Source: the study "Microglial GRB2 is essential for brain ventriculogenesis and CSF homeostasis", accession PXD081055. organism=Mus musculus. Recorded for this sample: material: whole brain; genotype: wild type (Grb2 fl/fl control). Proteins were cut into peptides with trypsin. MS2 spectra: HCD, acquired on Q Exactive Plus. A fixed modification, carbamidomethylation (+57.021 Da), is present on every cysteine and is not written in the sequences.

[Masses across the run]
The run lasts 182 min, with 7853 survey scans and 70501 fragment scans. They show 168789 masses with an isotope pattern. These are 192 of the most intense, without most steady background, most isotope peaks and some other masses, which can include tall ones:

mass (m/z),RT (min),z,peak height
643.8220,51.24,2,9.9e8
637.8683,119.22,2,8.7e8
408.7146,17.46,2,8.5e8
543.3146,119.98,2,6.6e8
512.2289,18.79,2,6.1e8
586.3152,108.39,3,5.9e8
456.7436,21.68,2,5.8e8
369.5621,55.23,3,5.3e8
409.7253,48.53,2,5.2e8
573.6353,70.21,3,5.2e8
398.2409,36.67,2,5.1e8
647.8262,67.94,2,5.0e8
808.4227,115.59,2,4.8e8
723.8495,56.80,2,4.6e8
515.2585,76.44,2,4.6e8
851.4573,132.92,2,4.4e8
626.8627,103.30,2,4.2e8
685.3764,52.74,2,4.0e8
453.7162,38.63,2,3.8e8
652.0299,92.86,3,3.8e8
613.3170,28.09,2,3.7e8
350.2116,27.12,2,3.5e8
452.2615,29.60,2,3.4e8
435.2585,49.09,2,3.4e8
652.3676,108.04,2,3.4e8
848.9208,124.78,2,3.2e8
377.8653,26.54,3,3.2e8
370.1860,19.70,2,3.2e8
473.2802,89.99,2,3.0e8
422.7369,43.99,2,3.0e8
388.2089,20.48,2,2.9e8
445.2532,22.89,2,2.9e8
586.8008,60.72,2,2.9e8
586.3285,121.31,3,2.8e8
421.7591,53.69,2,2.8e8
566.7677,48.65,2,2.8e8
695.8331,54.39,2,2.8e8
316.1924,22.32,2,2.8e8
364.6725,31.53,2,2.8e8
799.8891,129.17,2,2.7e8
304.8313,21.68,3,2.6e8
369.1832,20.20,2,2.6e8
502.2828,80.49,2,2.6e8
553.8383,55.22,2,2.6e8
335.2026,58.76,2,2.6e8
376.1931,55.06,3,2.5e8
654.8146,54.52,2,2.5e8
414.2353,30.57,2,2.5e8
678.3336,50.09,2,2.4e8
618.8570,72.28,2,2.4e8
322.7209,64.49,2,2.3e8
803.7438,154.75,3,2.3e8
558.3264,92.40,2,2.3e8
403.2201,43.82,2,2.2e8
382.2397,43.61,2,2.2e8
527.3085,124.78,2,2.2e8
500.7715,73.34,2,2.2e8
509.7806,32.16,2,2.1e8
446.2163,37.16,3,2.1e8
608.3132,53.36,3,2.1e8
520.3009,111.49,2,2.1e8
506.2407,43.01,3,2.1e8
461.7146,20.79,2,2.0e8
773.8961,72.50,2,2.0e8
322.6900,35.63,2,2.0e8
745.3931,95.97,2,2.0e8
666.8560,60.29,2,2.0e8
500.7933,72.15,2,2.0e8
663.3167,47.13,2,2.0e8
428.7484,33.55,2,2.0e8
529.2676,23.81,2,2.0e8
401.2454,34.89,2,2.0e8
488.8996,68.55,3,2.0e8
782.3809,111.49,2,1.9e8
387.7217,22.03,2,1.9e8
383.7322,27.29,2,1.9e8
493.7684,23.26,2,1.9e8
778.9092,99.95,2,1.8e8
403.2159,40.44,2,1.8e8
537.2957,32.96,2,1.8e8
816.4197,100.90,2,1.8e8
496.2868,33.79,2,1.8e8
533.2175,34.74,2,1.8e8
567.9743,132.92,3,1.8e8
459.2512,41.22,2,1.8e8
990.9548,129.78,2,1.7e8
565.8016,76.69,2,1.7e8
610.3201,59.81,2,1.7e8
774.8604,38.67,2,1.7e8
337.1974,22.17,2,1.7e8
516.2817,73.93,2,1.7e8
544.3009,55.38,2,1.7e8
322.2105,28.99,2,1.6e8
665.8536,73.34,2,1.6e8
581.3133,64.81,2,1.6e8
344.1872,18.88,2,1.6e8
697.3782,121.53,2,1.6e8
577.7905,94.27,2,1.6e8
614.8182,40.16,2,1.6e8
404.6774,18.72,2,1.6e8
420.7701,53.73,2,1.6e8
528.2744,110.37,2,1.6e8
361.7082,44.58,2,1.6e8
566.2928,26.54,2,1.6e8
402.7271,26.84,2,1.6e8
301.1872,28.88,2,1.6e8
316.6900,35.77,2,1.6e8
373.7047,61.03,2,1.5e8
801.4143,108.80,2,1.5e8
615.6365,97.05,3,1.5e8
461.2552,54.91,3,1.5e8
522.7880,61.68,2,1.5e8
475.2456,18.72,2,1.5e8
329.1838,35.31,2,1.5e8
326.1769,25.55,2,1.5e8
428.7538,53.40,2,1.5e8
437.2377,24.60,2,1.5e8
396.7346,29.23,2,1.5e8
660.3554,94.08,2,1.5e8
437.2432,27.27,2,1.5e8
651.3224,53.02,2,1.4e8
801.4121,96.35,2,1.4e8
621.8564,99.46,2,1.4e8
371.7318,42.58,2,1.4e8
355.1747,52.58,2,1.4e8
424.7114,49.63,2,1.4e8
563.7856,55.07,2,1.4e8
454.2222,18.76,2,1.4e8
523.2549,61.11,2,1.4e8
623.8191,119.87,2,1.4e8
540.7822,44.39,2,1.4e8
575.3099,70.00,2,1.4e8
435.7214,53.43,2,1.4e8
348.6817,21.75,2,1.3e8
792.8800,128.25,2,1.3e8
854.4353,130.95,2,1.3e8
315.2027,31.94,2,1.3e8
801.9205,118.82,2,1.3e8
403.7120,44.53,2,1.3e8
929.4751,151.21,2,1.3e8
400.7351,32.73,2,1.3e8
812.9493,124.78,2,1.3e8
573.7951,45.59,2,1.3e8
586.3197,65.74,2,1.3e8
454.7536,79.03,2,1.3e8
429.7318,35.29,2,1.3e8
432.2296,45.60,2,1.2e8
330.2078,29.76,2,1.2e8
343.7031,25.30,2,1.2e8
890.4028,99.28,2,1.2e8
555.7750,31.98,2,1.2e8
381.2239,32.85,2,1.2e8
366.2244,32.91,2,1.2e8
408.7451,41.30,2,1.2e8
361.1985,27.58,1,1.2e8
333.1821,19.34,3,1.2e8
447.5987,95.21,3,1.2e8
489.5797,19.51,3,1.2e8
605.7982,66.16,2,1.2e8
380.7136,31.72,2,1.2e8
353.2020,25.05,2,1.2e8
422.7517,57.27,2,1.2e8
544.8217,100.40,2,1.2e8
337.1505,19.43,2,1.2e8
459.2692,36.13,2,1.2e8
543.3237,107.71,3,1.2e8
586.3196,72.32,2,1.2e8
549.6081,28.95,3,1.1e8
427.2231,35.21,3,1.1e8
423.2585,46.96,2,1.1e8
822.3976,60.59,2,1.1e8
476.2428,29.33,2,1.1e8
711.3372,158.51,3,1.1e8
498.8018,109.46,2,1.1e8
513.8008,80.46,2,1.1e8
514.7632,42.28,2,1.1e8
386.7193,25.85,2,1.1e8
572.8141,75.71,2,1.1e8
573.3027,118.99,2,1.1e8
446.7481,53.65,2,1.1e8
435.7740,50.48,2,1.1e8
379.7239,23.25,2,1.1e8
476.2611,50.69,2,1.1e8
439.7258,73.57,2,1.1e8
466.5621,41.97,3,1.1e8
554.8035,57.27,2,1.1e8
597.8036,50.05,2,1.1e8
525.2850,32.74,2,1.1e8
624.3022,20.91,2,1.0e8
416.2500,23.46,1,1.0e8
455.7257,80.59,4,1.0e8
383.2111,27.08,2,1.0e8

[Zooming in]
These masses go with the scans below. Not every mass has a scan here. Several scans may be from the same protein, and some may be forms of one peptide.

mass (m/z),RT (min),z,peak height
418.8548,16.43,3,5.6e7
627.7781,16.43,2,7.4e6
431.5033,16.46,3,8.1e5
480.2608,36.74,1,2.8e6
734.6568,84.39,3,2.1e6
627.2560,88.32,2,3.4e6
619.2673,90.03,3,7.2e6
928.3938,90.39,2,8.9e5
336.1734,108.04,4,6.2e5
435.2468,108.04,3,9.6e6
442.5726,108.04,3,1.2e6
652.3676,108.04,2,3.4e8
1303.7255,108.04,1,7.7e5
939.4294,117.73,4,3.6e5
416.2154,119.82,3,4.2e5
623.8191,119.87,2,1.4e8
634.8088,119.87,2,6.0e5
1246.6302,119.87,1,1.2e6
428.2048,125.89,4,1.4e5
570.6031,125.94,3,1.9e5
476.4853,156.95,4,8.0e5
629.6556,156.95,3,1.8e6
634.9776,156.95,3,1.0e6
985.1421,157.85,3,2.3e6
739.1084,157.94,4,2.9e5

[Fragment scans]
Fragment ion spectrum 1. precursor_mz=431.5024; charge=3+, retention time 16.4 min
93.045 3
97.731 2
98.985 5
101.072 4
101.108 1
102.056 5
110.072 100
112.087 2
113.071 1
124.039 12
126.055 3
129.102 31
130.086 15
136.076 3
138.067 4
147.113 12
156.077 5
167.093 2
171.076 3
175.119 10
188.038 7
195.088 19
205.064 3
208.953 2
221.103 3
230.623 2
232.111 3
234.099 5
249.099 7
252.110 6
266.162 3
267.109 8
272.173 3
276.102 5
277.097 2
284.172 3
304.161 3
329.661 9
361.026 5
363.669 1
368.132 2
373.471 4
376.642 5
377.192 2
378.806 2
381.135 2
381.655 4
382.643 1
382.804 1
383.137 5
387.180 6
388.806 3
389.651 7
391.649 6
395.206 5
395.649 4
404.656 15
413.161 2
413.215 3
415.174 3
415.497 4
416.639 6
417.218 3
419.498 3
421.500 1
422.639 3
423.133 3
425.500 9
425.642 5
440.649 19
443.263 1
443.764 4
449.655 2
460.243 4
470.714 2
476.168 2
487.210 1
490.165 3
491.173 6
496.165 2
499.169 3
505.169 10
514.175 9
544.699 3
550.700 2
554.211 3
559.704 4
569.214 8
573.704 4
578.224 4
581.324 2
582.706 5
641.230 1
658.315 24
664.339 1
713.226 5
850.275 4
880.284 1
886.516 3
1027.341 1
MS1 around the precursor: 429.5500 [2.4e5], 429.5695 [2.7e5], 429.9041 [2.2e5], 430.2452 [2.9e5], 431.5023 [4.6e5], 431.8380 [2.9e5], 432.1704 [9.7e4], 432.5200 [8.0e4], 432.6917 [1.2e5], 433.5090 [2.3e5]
Fragment ions: 101.072 = imm(Q), 101.108 = imm(K), 102.056 = imm(E), 110.072 = imm(H), 129.102 = y1-H2O, 130.086 = y1-NH3, 136.076 = imm(Y), 147.113 = y1, 167.093 = a2, 195.088 = b2, 234.099 = b3-H2O, 252.110 = b3, 266.162 = y2-H2O, 284.172 = y2, 387.180 = a4, 395.206 = y3-H2O, 413.215 = y3, 415.174 = b4, 425.500 = p-H2O+++, 440.649 = b8++, 496.165 = b9-H2O++, 505.169 = b9++, 569.214 = y10-H2O++, 573.704 = b10++, 578.224 = y10++, 880.284 = b8
Suggested sequence: HGGYQPSDEHK and a calcium ion in place of two protons (+37.947 Da), position not fixed by the fragments
Confidence: fairly high
Also possible: none found
Protein: Creatine kinase B-type (Ckb, Q04447)

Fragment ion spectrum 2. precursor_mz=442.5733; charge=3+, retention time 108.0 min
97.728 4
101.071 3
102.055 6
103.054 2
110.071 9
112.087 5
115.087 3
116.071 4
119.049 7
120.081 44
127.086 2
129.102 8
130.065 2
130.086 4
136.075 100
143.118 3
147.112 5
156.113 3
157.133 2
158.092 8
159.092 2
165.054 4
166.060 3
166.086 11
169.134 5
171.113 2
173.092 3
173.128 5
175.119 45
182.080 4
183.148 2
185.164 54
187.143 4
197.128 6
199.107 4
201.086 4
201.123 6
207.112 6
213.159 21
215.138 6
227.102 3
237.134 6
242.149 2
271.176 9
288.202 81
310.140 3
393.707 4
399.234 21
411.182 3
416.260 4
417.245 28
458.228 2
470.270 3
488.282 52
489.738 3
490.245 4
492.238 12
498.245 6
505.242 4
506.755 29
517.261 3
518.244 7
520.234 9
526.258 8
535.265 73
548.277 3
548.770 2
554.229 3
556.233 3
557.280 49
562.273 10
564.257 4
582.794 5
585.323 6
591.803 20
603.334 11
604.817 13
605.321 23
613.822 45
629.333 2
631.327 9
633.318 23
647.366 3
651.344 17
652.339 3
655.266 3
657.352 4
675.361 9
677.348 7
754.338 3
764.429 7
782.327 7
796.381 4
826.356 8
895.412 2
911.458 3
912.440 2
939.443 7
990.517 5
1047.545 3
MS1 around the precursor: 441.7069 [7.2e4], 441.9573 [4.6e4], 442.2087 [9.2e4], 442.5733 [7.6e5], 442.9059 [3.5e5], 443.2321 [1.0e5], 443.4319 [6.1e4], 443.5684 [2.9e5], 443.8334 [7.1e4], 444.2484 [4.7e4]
Fragment ions: 102.055 = imm(E), 112.087 = imm(R-NH3), 136.075 = imm(Y), 158.092 = y1-NH3, 171.113 = internal TP-CO, 173.092 = internal AE-CO, 175.119 = y1, 185.164 = a2, 187.143 = internal LT-CO, 197.128 = internal LT-H2O, 199.107 = internal TP, 201.086 = internal AE, 213.159 = b2, 215.138 = internal LT, 271.176 = y2-NH3, 288.202 = y2, 399.234 = y3-H2O, 417.245 = y3, 458.228 = y7++, 470.270 = y4-H2O, 488.282 = y4, 498.245 = y8-NH3++, 506.755 = y8++, 548.277 = y9-H2O++, 548.770 = y9-NH3++, 557.280 = y9++, 604.817 = y10-H2O++, 613.822 = y10++, 651.344 = y5, 657.352 = b6-H2O, 675.361 = b6, 764.429 = y6
Suggested sequence: VLTPELYAELR + a sodium ion in place of a proton (+21.982 Da) (site open)
Confidence: fairly high
Also possible: none found
Protein: Creatine kinase B-type (Ckb, Q04447)

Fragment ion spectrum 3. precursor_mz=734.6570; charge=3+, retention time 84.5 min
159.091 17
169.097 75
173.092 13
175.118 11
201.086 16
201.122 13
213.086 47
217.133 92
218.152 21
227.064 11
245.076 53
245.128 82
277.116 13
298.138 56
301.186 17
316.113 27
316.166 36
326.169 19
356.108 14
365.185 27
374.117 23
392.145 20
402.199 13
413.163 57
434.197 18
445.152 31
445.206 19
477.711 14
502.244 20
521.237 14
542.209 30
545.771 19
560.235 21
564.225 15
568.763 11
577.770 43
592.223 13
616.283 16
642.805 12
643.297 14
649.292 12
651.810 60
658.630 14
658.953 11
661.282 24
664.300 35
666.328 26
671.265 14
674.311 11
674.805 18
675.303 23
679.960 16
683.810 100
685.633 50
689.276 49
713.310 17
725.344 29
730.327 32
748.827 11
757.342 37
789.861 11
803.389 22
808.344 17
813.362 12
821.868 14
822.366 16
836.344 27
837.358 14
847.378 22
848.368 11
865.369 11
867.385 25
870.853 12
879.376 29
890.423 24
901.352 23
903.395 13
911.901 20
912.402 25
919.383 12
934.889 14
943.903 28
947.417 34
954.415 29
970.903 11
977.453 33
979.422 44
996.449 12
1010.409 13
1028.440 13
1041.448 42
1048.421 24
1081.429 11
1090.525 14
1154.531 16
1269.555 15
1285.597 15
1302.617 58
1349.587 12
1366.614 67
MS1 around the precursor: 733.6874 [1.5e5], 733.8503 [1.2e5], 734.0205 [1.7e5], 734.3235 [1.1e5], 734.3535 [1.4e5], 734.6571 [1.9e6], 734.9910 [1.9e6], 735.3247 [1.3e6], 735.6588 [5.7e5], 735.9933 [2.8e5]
Fragment ions: 169.097 = internal PA, 173.092 = internal AE-CO, 201.086 = internal AE, 201.122 = y2-NH3, 213.086 = internal PD, 217.133 = a2, 218.152 = y2, 227.064 = internal ED-H2O, 245.076 = internal ED, 245.128 = b2, 277.116 = internal EF, 298.138 = internal PAE, 301.186 = y3-CH4SO, 316.113 = internal AED, 316.166 = b3, 326.169 = internal PDL, 356.108 = internal EDE-H2O, 365.185 = y3, 374.117 = internal EDE, 392.145 = internal DEF, 402.199 = y7-CH4SO++, 413.163 = internal PAED, 434.197 = y7++, 445.152 = internal AEDE, 445.206 = b4, 477.711 = y8++, 502.244 = y4, 542.209 = internal PAEDE, 545.771 = y10-CH4SO++, 560.235 = b5, 568.763 = y10-H2O++, 577.770 = y10++, 616.283 = y5, 651.810 = y12-CH4SO++, 661.282 = a6, 666.328 = y6-CH4SO, 671.265 = b6-H2O, 674.805 = y12-H2O++, 675.303 = y12-NH3++, 683.810 = y12++, 685.633 = y18+++, 689.276 = b6, 713.310 = y6-NH3, 725.344 = y13-CH4SO++, 730.327 = y6, 748.827 = y13-NH3++, 757.342 = y13++, 789.861 = y14-CH4SO++, 803.389 = y7-CH4SO, 808.344 = a7, 813.362 = y14-NH3++, 821.868 = y14++, 822.366 = y14++ 13C, 836.344 = b7, 847.378 = y15-CH4SO++, 867.385 = y7, 870.853 = y15-NH3++, 879.376 = y15++, 890.423 = y8-CH4SO, 911.901 = y16-CH4SO++, 912.402 = y16-CH4SO++ 13C, 919.383 = b16++, 934.889 = y16-H2O++, 943.903 = y16++, 947.417 = y17-CH4SO++, 954.415 = y8, 970.903 = y17-NH3++, 977.453 = y9-CH4SO, 979.422 = y17++, 1041.448 = y9, 1048.421 = b9, 1154.531 = y10, 1269.555 = y11, 1302.617 = y12-CH4SO, 1349.587 = y12-NH3, 1366.614 = y12
Suggested sequence: FPAEDEFPDLSSHNNHM(ox)AK
Confidence: fairly high
Also possible: none found
Protein: Creatine kinase B-type (Ckb, Q04447)

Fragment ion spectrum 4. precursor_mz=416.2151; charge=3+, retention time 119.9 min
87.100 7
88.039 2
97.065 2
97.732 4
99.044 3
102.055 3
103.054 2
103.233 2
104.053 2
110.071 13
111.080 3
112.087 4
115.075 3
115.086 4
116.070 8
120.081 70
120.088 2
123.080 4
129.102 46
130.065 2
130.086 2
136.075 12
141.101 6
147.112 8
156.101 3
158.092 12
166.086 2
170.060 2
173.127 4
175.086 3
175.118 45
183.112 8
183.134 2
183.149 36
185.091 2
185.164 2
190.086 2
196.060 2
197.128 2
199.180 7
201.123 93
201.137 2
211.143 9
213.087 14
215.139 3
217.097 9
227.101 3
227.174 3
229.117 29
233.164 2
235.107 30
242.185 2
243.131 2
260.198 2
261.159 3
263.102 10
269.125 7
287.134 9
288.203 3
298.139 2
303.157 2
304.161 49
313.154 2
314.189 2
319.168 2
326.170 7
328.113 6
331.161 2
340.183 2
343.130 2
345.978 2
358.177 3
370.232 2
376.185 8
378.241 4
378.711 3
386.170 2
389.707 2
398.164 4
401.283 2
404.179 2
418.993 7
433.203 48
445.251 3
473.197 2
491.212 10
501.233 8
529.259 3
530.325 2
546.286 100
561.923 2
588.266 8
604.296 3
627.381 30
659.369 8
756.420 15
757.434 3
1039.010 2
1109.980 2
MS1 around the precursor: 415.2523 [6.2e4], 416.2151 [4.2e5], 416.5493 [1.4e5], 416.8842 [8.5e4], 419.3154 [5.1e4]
Fragment ions: 88.039 = a1, 102.055 = imm(E), 112.087 = imm(R-NH3), 120.081 = imm(F), 158.092 = y1-NH3, 175.118 = y1, 183.149 = internal PI-CO, 185.091 = internal DP-CO, 199.180 = internal II-CO, 201.123 = a2, 211.143 = internal PI, 213.087 = internal DP, 215.139 = internal IE-CO, 227.174 = internal II, 229.117 = b2, 233.164 = internal LF-CO, 235.107 = internal FD-CO, 243.131 = internal IE, 261.159 = internal LF, 263.102 = internal FD, 287.134 = y2-NH3, 304.161 = y2, 326.170 = internal DPI, 358.177 = b3-H2O, 376.185 = b3, 378.711 = y6++, 433.203 = y3, 473.197 = b4-H2O, 491.212 = b4, 529.259 = y4-NH3, 546.286 = y4, 588.266 = b5, 659.369 = y5, 756.420 = y6
Suggested sequence: DLFDPIIEER
Confidence: high
Also possible: none found
Protein: Creatine kinase B-type (Ckb, Q04447)

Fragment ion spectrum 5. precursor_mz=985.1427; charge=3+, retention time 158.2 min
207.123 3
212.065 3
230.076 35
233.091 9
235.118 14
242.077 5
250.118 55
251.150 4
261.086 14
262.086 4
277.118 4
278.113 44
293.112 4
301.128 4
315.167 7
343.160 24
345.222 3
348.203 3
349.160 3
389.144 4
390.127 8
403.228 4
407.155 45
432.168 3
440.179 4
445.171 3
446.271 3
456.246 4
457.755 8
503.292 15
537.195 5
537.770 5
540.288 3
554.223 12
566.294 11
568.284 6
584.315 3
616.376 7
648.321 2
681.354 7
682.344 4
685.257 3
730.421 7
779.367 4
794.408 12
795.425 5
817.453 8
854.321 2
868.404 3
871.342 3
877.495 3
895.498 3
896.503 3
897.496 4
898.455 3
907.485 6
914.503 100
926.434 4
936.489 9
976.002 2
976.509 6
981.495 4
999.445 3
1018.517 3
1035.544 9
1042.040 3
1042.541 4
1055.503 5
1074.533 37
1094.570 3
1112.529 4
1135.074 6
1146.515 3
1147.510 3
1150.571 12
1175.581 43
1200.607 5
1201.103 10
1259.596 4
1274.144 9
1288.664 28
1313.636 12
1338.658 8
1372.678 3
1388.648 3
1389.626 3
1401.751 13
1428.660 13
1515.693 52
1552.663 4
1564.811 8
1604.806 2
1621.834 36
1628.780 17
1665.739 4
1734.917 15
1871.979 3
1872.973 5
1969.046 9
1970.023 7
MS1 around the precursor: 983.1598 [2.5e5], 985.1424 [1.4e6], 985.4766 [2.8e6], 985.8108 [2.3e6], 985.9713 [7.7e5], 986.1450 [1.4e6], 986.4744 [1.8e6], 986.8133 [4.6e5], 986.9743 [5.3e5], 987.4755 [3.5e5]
Fragment ions: 207.123 = internal PH-CO, 235.118 = internal PH, 250.118 = a2, 251.150 = internal HL, 261.086 = b2-NH3, 262.086 = internal TC, 277.118 = internal EF, 278.113 = b2, 293.112 = internal YE, 301.128 = internal WN, 315.167 = internal SNL, 345.222 = y3, 348.203 = internal PHL, 349.160 = internal NPH, 389.144 = b3-H2O, 390.127 = b3-NH3, 407.155 = b3, 432.168 = internal MWN, 440.179 = internal YEF, 446.271 = y4, 457.755 = y9++, 503.292 = y5, 537.195 = b4-NH3, 537.770 = y10++, 554.223 = b4, 568.284 = internal PHLGY, 616.376 = y6, 685.257 = b5, 730.421 = y7, 817.453 = y8, 854.321 = b6-NH3, 871.342 = b6, 914.503 = y9, 936.489 = y17++, 976.509 = y18-NH3++, 1042.040 = y19++, 1042.541 = y19++ 13C, 1074.533 = y10, 1135.074 = y20++, 1175.581 = y11, 1200.607 = y21++, 1201.103 = y21++ 13C, 1274.144 = y22++, 1288.664 = y12, 1338.658 = y23++, 1401.751 = y13, 1552.663 = b12, 1564.811 = y14, 1604.806 = y15-NH3, 1621.834 = y15, 1665.739 = b13, 1734.917 = y16, 1871.979 = y17, 1872.973 = y17 13C
Suggested sequence: NYEFMWNPHLGYILTCPSNLGTGLR
Confidence: high
Also possible: none found
Protein: Creatine kinase B-type (Ckb, Q04447)

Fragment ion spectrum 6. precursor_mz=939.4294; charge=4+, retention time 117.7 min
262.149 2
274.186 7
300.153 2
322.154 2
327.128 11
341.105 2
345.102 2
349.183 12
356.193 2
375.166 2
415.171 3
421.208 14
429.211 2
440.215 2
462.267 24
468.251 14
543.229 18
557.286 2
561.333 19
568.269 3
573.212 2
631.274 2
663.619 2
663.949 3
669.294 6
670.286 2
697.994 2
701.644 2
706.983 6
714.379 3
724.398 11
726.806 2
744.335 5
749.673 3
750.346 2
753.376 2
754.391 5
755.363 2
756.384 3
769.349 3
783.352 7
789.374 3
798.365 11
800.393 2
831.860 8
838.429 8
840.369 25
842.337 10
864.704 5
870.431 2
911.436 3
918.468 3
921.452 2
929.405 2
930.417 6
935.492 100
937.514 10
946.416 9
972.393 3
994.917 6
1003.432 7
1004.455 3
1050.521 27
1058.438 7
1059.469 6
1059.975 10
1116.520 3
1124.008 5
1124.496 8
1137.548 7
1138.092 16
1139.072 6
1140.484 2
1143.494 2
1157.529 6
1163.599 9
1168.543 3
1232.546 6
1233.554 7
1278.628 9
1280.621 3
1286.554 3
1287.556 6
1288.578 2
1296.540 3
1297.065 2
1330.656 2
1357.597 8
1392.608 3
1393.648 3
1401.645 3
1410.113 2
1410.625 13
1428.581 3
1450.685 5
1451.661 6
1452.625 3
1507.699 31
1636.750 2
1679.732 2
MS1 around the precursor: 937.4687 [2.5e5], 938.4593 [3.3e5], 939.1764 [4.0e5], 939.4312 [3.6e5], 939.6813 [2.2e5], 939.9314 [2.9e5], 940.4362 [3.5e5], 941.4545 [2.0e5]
Fragment ions: 262.149 = y2, 327.128 = internal NPD, 345.102 = internal GGDD, 349.183 = y3, 356.193 = internal NLQ, 375.166 = internal PNY, 415.171 = b4, 440.215 = internal DLNP, 462.267 = y4, 468.251 = y8++, 543.229 = b5, 561.333 = y5, 568.269 = internal PDNLQ, 631.274 = b17+++, 669.294 = b12++, 706.983 = b19+++, 724.398 = y6, 726.806 = b13++, 749.673 = b20+++, 783.352 = b14++, 831.860 = b15-NH3++, 838.429 = y7, 840.369 = b15++, 842.337 = b8, 918.468 = y8-NH3, 935.492 = y8, 946.416 = b17++, 994.917 = b18-NH3++, 1003.432 = b18++, 1050.521 = y9, 1059.975 = b19++, 1124.008 = b20++, 1143.494 = b21-H2O++, 1163.599 = y10, 1278.628 = y11, 1287.556 = b24-NH3++, 1393.648 = y12, 1410.113 = b26++, 1410.625 = b26++ 13C, 1450.685 = y13, 1452.625 = b13, 1507.699 = y14, 1679.732 = b15
Suggested sequence: HGGYQPSDEHKTDLNPDNLQGGDDLDPNYVLSSR selected as M+1
Confidence: low
Also possible: HGGYQPSDEHKTDLNPDNLQ(deam)GGDDLDPNYVLSSR - very low
Protein: Creatine kinase B-type (Ckb, Q04447)

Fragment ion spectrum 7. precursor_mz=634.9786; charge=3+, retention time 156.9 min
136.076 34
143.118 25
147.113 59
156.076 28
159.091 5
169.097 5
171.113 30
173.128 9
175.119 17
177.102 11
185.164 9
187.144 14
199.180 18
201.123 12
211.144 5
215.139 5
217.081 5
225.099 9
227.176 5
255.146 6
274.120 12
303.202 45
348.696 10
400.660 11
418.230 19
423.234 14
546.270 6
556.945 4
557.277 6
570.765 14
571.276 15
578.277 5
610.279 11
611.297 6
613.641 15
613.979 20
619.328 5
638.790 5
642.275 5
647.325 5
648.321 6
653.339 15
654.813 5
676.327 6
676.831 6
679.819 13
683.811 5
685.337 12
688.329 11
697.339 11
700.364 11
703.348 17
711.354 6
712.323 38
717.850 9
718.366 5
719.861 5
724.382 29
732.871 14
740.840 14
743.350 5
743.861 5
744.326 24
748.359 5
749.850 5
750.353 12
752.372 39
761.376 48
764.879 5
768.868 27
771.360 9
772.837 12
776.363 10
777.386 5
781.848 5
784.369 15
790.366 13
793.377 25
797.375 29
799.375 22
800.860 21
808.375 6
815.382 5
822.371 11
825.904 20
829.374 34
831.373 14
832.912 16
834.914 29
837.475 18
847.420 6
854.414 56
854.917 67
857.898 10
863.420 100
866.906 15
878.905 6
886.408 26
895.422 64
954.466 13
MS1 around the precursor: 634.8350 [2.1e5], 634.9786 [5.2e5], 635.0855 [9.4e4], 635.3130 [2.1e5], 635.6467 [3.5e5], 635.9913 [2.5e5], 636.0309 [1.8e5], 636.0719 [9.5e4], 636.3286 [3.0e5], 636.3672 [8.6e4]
Fragment ions: 143.118 = a2, 147.113 = y1, 171.113 = b2, 303.202 = y3, 418.230 = y4, 578.277 = y15+++, 613.641 = p-CH4SO+++, 613.979 = p-CH4SO+++ 13C, 653.339 = y12-CH4SO++, 676.327 = y12-H2O++, 676.831 = y12-NH3++, 685.337 = y12++, 761.376 = y14-CH4SO++, 784.369 = y14-H2O++, 793.377 = y14++, 834.914 = y15-CH4SO++, 857.898 = y15-H2O++, 863.420 = y16-CH4SO++, 866.906 = y15++, 886.408 = y16-H2O++, 895.422 = y16++
Suggested sequence: LGFSEVELVQM(ox)VVDGVK and a calcium ion in place of two protons (+37.947 Da), position not fixed by the fragments
Confidence: fairly high
Also possible: none found
Protein: Creatine kinase B-type (Ckb, Q04447)

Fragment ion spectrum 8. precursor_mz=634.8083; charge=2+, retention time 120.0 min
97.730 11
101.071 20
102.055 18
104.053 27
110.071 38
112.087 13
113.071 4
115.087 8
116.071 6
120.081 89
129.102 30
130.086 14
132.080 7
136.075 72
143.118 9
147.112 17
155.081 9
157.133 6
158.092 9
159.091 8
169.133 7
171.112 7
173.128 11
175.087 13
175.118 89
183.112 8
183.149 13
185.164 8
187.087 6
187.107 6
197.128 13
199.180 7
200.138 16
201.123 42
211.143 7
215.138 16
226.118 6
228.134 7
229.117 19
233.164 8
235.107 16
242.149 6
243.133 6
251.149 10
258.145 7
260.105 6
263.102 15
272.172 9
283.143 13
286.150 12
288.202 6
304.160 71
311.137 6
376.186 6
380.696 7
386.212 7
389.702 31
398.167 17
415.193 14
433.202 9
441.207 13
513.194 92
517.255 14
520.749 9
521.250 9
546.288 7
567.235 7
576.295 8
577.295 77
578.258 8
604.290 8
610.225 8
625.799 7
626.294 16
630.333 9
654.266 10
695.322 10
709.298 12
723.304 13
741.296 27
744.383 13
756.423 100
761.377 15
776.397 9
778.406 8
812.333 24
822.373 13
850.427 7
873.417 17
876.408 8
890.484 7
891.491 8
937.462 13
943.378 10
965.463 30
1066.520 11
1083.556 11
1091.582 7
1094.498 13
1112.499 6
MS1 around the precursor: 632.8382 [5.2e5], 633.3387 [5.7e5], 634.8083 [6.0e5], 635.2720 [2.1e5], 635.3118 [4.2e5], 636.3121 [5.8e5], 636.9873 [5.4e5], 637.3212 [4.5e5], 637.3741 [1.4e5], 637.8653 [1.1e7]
Relative to scan 4, the neutral mass is about 21.98 Da heavier. The peaks in common include that scan's b2, b3, y1, y2, y3, y4 and y6. Moved by the same mass: that scan's b4 to 513.194.
Fragment ions: 102.055 = imm(E), 112.087 = imm(R-NH3), 120.081 = imm(F), 158.092 = y1-NH3, 175.118 = y1, 183.149 = internal PI-CO, 201.123 = a2, 211.143 = internal PI, 215.138 = internal IE-CO, 229.117 = b2, 243.133 = internal IE, 286.150 = y2-H2O, 304.160 = y2, 376.186 = b3, 398.167 = internal LFD(na), 415.193 = y3-H2O, 433.202 = y3, 513.194 = b4, 520.749 = y8++, 521.250 = y8++ 13C, 546.288 = y4, 577.295 = y9++, 625.799 = p-H2O++, 626.294 = p-NH3++, 756.423 = y6, 876.408 = y7-NH3, 937.462 = a8, 965.463 = b8, 1094.498 = b9
Suggested sequence: DLFDPIIEER and a sodium ion in place of a proton (+21.982 Da), position not fixed by the fragments
Confidence: fairly high
Also possible: none found
Protein: Creatine kinase B-type (Ckb, Q04447)

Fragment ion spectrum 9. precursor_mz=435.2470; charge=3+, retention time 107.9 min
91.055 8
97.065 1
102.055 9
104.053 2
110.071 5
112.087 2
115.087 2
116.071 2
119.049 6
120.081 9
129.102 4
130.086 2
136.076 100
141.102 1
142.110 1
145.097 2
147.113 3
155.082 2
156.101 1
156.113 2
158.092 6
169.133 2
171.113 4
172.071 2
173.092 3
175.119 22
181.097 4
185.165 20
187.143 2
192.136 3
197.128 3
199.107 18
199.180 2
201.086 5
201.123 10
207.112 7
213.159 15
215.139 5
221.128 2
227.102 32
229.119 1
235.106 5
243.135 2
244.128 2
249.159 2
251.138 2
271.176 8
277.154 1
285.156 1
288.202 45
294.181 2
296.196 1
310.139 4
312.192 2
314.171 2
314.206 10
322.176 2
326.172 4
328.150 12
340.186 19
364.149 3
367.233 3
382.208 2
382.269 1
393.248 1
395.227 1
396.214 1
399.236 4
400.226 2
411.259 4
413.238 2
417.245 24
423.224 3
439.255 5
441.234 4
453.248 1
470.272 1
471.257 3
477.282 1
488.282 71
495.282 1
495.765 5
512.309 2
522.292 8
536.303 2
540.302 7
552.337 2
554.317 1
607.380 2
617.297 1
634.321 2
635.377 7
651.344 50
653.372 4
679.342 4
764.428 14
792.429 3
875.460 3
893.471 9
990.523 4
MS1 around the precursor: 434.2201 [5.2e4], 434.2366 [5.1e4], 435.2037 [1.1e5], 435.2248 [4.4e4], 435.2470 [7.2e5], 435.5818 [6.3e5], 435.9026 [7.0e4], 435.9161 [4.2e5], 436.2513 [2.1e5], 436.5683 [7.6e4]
Compared with scan 2, this peptide measures about 21.98 Da lighter. The peaks in common include scan 2's b2, y1, y2, y3, y4, y5 and y6. Shifted by that mass, divided by the ion's charge: scan 2's y8++ to 495.765.
Fragment ions: 102.055 = imm(E), 112.087 = imm(R-NH3), 136.076 = imm(Y), 158.092 = y1-NH3, 171.113 = internal TP-CO, 173.092 = internal AE-CO, 175.119 = y1, 181.097 = internal TP-H2O, 185.165 = a2, 187.143 = internal LT-CO, 197.128 = internal LT-H2O, 199.107 = internal TP, 201.086 = internal AE, 207.112 = internal YA-CO, 213.159 = b2, 215.139 = internal LT, 227.102 = internal PE, 235.106 = internal YA, 243.135 = internal EL, 249.159 = internal LY-CO, 271.176 = y2-NH3, 277.154 = internal LY, 288.202 = y2, 294.181 = internal LTP-H2O, 296.196 = b3-H2O, 310.139 = internal TPE-H2O, 312.192 = internal LTP, 314.171 = internal AEL, 314.206 = b3, 322.176 = internal PEL-H2O, 326.172 = y5++, 328.150 = internal TPE, 340.186 = internal PEL, 364.149 = internal YAE, 393.248 = b4-H2O, 399.236 = y3-H2O, 411.259 = b4, 417.245 = y3, 441.234 = internal LTPE, 470.272 = y4-H2O, 471.257 = y4-NH3, 488.282 = y4, 495.765 = y8++, 512.309 = a5, 522.292 = b5-H2O, 540.302 = b5, 634.321 = y5-NH3, 635.377 = b6-H2O, 651.344 = y5, 764.428 = y6, 875.460 = y7-H2O, 893.471 = y7, 990.523 = y8
Suggested sequence: VLTPELYAELR
Confidence: high
Also possible: none found
Protein: Creatine kinase B-type (Ckb, Q04447)

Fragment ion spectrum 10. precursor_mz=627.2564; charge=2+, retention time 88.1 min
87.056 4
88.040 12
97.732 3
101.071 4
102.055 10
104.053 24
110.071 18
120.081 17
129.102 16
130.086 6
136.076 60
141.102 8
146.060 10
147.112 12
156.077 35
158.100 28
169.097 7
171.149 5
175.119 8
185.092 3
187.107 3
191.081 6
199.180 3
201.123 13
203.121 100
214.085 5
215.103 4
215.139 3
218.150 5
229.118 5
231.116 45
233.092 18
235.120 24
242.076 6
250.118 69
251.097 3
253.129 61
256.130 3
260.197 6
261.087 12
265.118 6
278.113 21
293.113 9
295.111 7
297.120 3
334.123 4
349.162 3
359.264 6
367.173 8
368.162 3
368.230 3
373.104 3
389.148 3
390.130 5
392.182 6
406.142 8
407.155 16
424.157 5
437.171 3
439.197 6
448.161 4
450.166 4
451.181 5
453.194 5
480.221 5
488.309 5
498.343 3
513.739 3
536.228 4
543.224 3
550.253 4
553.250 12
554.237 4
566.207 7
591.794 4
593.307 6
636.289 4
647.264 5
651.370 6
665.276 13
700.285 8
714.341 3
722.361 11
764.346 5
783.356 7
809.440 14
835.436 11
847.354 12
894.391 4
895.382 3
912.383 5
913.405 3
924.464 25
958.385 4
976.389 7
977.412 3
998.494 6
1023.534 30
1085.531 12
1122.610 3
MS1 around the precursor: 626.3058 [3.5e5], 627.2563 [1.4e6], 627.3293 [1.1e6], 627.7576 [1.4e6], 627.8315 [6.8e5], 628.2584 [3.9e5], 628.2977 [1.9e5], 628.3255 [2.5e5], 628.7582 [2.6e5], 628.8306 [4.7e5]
Fragment ions: 87.056 = a1, 102.055 = imm(E), 104.053 = imm(M), 110.071 = imm(H), 120.081 = imm(F), 136.076 = imm(Y), 156.077 = y1, 235.120 = y2-H2O, 250.118 = a2, 253.129 = y2, 261.087 = b2-NH3, 278.113 = b2, 349.162 = y3-H2O, 367.173 = y3, 389.148 = b3-H2O, 390.130 = b3-NH3, 407.155 = b3, 448.161 = internal M(ox)WN, 536.228 = y4-NH3, 553.250 = y4, 636.289 = y5-CH4SO, 700.285 = y5, 783.356 = y6-CH4SO, 847.354 = y6, 958.385 = y7-H2O, 976.389 = y7
Suggested sequence: NYEFM(ox)WNPH
Confidence: high
Also possible: none found
Protein: Creatine kinase B-type (Ckb, Q04447)

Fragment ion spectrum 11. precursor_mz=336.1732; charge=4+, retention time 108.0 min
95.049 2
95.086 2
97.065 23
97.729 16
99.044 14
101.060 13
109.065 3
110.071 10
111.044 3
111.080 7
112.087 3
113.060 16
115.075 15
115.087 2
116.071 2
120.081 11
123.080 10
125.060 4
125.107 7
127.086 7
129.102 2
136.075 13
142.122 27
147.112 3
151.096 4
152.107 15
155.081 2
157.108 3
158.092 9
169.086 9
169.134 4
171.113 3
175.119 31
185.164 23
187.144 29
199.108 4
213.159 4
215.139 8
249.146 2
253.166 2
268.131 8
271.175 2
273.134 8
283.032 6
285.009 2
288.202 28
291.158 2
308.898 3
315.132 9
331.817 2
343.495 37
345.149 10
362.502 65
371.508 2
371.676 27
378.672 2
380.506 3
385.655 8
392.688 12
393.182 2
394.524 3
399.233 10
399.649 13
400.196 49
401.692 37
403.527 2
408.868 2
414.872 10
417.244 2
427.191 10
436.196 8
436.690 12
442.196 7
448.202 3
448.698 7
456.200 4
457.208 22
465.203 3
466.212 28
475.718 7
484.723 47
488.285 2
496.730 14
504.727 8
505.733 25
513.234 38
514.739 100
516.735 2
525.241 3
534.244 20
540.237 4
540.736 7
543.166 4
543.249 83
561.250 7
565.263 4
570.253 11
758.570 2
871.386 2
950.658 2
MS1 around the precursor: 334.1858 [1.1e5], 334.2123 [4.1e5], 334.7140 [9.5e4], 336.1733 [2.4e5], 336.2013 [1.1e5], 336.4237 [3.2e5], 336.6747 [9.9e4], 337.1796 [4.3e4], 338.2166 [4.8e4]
Fragment ions: -
Suggested sequence: no peptide assigned

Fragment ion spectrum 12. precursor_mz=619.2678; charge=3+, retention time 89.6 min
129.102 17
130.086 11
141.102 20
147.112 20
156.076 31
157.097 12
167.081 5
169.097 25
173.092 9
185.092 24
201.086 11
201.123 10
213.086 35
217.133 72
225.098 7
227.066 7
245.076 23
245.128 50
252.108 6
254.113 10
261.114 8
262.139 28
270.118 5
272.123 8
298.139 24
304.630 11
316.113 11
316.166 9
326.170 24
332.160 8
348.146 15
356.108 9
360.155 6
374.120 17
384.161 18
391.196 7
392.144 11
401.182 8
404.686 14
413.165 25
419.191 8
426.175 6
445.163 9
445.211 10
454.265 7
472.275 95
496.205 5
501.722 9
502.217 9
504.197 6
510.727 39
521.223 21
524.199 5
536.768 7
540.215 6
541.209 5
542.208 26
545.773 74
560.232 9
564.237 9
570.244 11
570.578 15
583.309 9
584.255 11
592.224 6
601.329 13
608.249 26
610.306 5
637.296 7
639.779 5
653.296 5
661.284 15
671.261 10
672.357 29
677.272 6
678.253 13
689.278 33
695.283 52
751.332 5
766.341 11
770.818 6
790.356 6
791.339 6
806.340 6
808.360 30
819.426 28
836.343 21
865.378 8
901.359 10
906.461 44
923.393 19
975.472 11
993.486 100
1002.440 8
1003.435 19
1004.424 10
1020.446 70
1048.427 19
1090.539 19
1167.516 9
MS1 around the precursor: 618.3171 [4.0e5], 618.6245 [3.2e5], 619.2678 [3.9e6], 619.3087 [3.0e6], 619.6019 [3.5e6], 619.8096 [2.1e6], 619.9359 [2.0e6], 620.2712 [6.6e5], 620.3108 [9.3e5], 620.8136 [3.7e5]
Compared with scan 3, this peptide measures about 346.17 Da lighter. Recurring here: scan 3's b2, b3, b4, b5, b6, b7 and b9. Shifted by that mass, divided by the ion's charge: that scan's y4 to 156.076 (y1 here), y5 to 270.118 (y2 here), y6 to 384.161 (y3 here), y7 to 521.223 (y4 here), y7++ to 261.114 (y4++ here).
Fragment ions: 141.102 = internal PA-CO, 156.076 = y1, 169.097 = internal PA, 173.092 = internal AE-CO, 185.092 = internal PD-CO, 201.086 = internal AE, 201.123 = internal LS, 213.086 = internal PD, 217.133 = a2, 225.098 = internal SH, 227.066 = internal ED-H2O, 245.076 = internal ED, 245.128 = b2, 252.108 = y2-H2O, 261.114 = y4++, 270.118 = y2, 298.139 = internal PAE, 304.630 = y5++, 316.113 = internal AED, 316.166 = b3, 326.170 = internal PDL, 348.146 = y6++, 356.108 = internal EDE-H2O, 360.155 = internal FPD, 374.120 = internal EDE, 384.161 = y3, 392.144 = internal DEF, 404.686 = y7++, 413.165 = internal PAED, 426.175 = internal SSHN, 445.211 = b4, 501.722 = y9-H2O++, 502.217 = y9-NH3++, 504.197 = y4-NH3, 510.727 = y9++, 521.223 = y4, 542.208 = internal PAEDE, 560.232 = b5, 570.244 = y15+++, 570.578 = y15+++ 13C, 584.255 = y10++, 608.249 = y5, 637.296 = internal PDLSSH, 639.779 = y11-H2O++, 661.284 = a6, 671.261 = b6-H2O, 677.272 = y6-H2O, 678.253 = y6-NH3, 689.278 = b6, 695.283 = y6, 770.818 = y13++, 790.356 = y7-H2O, 791.339 = y7-NH3, 806.340 = y14++, 808.360 = y7, 836.343 = b7, 923.393 = y8, 1002.440 = y9-H2O, 1020.446 = y9, 1048.427 = b9, 1167.516 = y10
Suggested sequence: FPAEDEFPDLSSHNNH
Confidence: high
Also possible: none found
Protein: Creatine kinase B-type (Ckb, Q04447)

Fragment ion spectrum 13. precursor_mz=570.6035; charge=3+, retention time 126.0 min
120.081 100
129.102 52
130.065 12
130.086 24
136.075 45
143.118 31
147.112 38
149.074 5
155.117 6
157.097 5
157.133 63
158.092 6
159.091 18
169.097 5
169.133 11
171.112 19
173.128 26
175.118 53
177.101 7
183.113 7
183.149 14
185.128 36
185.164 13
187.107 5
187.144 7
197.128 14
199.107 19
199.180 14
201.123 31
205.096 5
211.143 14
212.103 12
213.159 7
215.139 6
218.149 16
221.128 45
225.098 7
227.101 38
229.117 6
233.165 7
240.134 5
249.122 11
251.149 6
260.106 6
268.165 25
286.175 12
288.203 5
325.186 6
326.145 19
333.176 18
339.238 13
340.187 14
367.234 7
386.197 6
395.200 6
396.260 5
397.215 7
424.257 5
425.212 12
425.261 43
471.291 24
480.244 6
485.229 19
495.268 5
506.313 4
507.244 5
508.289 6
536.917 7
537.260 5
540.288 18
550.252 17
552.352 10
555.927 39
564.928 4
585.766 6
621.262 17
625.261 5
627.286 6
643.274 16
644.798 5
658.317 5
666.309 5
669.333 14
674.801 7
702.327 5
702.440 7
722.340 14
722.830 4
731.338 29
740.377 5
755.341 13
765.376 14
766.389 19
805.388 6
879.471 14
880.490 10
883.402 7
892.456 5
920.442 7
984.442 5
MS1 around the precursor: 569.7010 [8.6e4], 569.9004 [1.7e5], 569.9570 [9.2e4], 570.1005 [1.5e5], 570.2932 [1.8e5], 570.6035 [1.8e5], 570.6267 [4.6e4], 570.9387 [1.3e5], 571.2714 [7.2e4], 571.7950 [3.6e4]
Fragment ions: 120.081 = imm(F), 158.092 = y1-NH3, 159.091 = imm(W), 175.118 = y1, 221.128 = a2, 249.122 = b2, 288.203 = y2, 425.261 = y3, 536.917 = y12+++, 540.288 = y4, 564.928 = p-NH3+++, 625.261 = y9++, 669.333 = y5, 674.801 = y10++, 722.340 = y11-H2O++, 722.830 = y11-NH3++, 731.338 = y11++
Suggested sequence: TFLVWINEEDHLR with a calcium ion in place of two protons (+37.947 Da); the site is not settled
Confidence: fairly high
Also possible: none found
Protein: Creatine kinase B-type (Ckb, Q04447)

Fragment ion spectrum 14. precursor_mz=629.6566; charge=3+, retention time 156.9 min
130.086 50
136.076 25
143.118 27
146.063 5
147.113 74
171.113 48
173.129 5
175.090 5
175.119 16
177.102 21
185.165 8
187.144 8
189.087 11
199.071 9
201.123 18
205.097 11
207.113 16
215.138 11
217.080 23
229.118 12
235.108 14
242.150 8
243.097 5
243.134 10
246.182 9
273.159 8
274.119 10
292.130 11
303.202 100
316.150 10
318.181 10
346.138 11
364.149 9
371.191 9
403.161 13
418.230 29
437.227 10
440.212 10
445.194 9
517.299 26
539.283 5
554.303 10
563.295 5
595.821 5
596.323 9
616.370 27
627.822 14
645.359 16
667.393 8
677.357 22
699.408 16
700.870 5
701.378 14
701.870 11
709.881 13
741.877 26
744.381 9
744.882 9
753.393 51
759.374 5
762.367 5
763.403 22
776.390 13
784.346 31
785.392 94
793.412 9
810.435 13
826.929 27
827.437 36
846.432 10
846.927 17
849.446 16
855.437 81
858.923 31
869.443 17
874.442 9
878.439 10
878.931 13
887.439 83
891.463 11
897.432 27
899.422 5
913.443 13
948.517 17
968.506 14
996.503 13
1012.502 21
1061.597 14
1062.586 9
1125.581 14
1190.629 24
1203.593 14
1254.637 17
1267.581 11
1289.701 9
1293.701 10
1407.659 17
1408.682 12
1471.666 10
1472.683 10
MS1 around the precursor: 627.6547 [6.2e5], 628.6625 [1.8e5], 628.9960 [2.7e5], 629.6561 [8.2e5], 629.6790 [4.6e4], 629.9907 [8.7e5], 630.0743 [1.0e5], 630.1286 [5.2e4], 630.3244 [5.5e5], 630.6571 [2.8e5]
Fragment ions: -
Suggested sequence: no peptide assigned

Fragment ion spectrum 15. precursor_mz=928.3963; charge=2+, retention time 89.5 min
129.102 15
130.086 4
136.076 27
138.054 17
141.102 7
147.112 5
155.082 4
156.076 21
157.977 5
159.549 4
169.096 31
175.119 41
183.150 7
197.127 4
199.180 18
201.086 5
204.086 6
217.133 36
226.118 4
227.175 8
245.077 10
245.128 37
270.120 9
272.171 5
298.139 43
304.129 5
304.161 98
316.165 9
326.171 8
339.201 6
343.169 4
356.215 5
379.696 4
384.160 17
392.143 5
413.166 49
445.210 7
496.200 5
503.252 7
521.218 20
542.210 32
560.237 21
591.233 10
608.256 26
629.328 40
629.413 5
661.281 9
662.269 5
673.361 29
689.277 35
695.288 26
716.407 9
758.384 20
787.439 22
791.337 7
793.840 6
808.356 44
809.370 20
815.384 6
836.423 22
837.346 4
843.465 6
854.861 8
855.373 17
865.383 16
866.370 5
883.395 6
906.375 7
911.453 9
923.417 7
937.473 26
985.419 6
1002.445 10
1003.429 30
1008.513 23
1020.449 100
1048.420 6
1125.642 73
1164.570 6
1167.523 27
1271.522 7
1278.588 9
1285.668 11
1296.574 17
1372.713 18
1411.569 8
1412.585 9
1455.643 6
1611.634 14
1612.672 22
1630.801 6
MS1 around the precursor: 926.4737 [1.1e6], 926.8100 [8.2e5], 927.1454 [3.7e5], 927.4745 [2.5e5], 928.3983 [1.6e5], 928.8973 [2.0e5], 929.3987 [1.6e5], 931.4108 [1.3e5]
The same neutral mass as scan 12, at another charge and at about the same time. The peaks in common include that scan's y2, y3, y4, y5, y6, y7, y9 and y10.
Fragment ions: 156.076 = y1, 217.133 = a2, 245.128 = b2, 270.120 = y2, 298.139 = internal PAE, 316.165 = b3, 326.171 = internal PDL, 384.160 = y3, 392.143 = internal DEF, 413.166 = internal PAED, 445.210 = b4, 521.218 = y4, 542.210 = internal PAEDE, 560.237 = b5, 591.233 = y5-NH3, 608.256 = y5, 661.281 = a6, 689.277 = b6, 695.288 = y6, 791.337 = y7-NH3, 793.840 = b14++, 808.356 = y7, 854.861 = y15++, 906.375 = y8-NH3, 1002.445 = y9-H2O, 1003.429 = y9-NH3, 1020.449 = y9, 1048.420 = b9, 1167.523 = y10, 1296.574 = y11, 1411.569 = y12
Suggested sequence: FPAEDEFPDLSSHNNH
Confidence: high
Also possible: none found
Protein: Creatine kinase B-type (Ckb, Q04447)

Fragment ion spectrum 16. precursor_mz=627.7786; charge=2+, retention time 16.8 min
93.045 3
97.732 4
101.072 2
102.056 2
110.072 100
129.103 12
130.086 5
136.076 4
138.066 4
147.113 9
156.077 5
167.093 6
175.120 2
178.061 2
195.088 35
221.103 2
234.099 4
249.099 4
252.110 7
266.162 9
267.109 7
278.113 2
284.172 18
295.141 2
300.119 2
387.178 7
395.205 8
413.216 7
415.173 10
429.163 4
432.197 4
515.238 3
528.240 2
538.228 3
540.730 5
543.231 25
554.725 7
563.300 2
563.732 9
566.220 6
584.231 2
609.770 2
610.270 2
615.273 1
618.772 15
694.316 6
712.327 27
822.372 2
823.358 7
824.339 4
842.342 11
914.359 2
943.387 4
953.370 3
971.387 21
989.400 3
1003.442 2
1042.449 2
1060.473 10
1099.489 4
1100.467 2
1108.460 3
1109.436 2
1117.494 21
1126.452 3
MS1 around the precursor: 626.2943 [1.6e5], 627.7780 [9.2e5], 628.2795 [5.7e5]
Compared with scan 1, this peptide measures about 37.94 Da lighter. The peaks in common include that scan's b2, b3, b4, y1, y2 and y3. Moved by the same mass, divided by the ion's charge: that scan's b8 to 842.342, b10++ to 554.725.
Fragment ions: 101.072 = imm(Q), 102.056 = imm(E), 110.072 = imm(H), 129.103 = y1-H2O, 130.086 = y1-NH3, 136.076 = imm(Y), 147.113 = y1, 167.093 = a2, 195.088 = b2, 234.099 = b3-H2O, 249.099 = internal EH-H2O, 252.110 = b3, 266.162 = y2-H2O, 267.109 = internal EH, 278.113 = internal GGY, 284.172 = y2, 300.119 = internal PSD, 387.178 = a4, 395.205 = y3-H2O, 413.216 = y3, 415.173 = b4, 429.163 = internal PSDE, 515.238 = a5, 528.240 = y4, 543.231 = b5, 554.725 = b10++, 566.220 = internal PSDEH, 615.273 = y5, 618.772 = p-H2O++, 694.316 = y6-H2O, 712.327 = y6, 822.372 = y7-H2O, 823.358 = y7-NH3, 824.339 = b8-H2O, 842.342 = b8, 943.387 = a9, 953.370 = b9-H2O, 971.387 = b9, 1003.442 = y8, 1060.473 = y9, 1099.489 = y10-H2O, 1100.467 = y10-NH3, 1117.494 = y10
Suggested sequence: HGGYQPSDEHK
Confidence: high
Also possible: none found
Protein: Creatine kinase B-type (Ckb, Q04447)

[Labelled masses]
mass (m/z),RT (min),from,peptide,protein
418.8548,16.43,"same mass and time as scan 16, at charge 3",HGGYQPSDEHK,Ckb
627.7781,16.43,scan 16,HGGYQPSDEHK,Ckb
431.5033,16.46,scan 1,HGGYQPSDEHK with a calcium ion in place of two protons (+37.947 Da) (unlocalised),Ckb
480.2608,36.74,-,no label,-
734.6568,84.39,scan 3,FPAEDEFPDLSSHNNHM(ox)AK,Ckb
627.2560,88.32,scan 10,NYEFM(ox)WNPH,Ckb
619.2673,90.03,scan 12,FPAEDEFPDLSSHNNH,Ckb
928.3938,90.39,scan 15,FPAEDEFPDLSSHNNH,Ckb
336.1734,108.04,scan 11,no label,-
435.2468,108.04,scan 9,VLTPELYAELR,Ckb
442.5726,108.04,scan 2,VLTPELYAELR with a sodium ion in place of a proton (+21.982 Da); the site is not settled,Ckb
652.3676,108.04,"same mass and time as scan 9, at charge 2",VLTPELYAELR,Ckb
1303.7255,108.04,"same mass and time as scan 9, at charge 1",VLTPELYAELR,Ckb
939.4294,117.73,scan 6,HGGYQPSDEHKTDLNPDNLQGGDDLDPNYVLSSR selected as M+1 (uncertain),Ckb
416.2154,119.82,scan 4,DLFDPIIEER,Ckb
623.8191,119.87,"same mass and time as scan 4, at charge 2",DLFDPIIEER,Ckb
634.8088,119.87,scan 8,DLFDPIIEER + a sodium ion in place of a proton (+21.982 Da) (site open),Ckb
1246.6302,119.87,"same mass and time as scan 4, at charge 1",DLFDPIIEER,Ckb
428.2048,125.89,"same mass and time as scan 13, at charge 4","TFLVWINEEDHLR, carrying a calcium ion in place of two protons (+37.947 Da) at an undetermined site",Ckb
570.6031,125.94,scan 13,"TFLVWINEEDHLR and a calcium ion in place of two protons (+37.947 Da), position not fixed by the fragments",Ckb
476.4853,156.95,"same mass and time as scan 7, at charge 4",LGFSEVELVQM(ox)VVDGVK with a calcium ion in place of two protons (+37.947 Da); the site is not settled,Ckb
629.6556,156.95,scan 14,no label,-
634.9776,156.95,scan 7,"LGFSEVELVQM(ox)VVDGVK plus a calcium ion in place of two protons (+37.947 Da), site not determined",Ckb
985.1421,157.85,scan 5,NYEFMWNPHLGYILTCPSNLGTGLR,Ckb
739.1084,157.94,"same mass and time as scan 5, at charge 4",NYEFMWNPHLGYILTCPSNLGTGLR,Ckb

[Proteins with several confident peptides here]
- Scans 1, 2, 3, 4, 5, 6, 7, 8, 9, 10, 12, 13, 15 and 16: 10 peptides of Creatine kinase B-type (Ckb, Q04447). These scans cover residues 14-43, 87-130, 224-236, 268-292 and 342-358 of its 381 residues.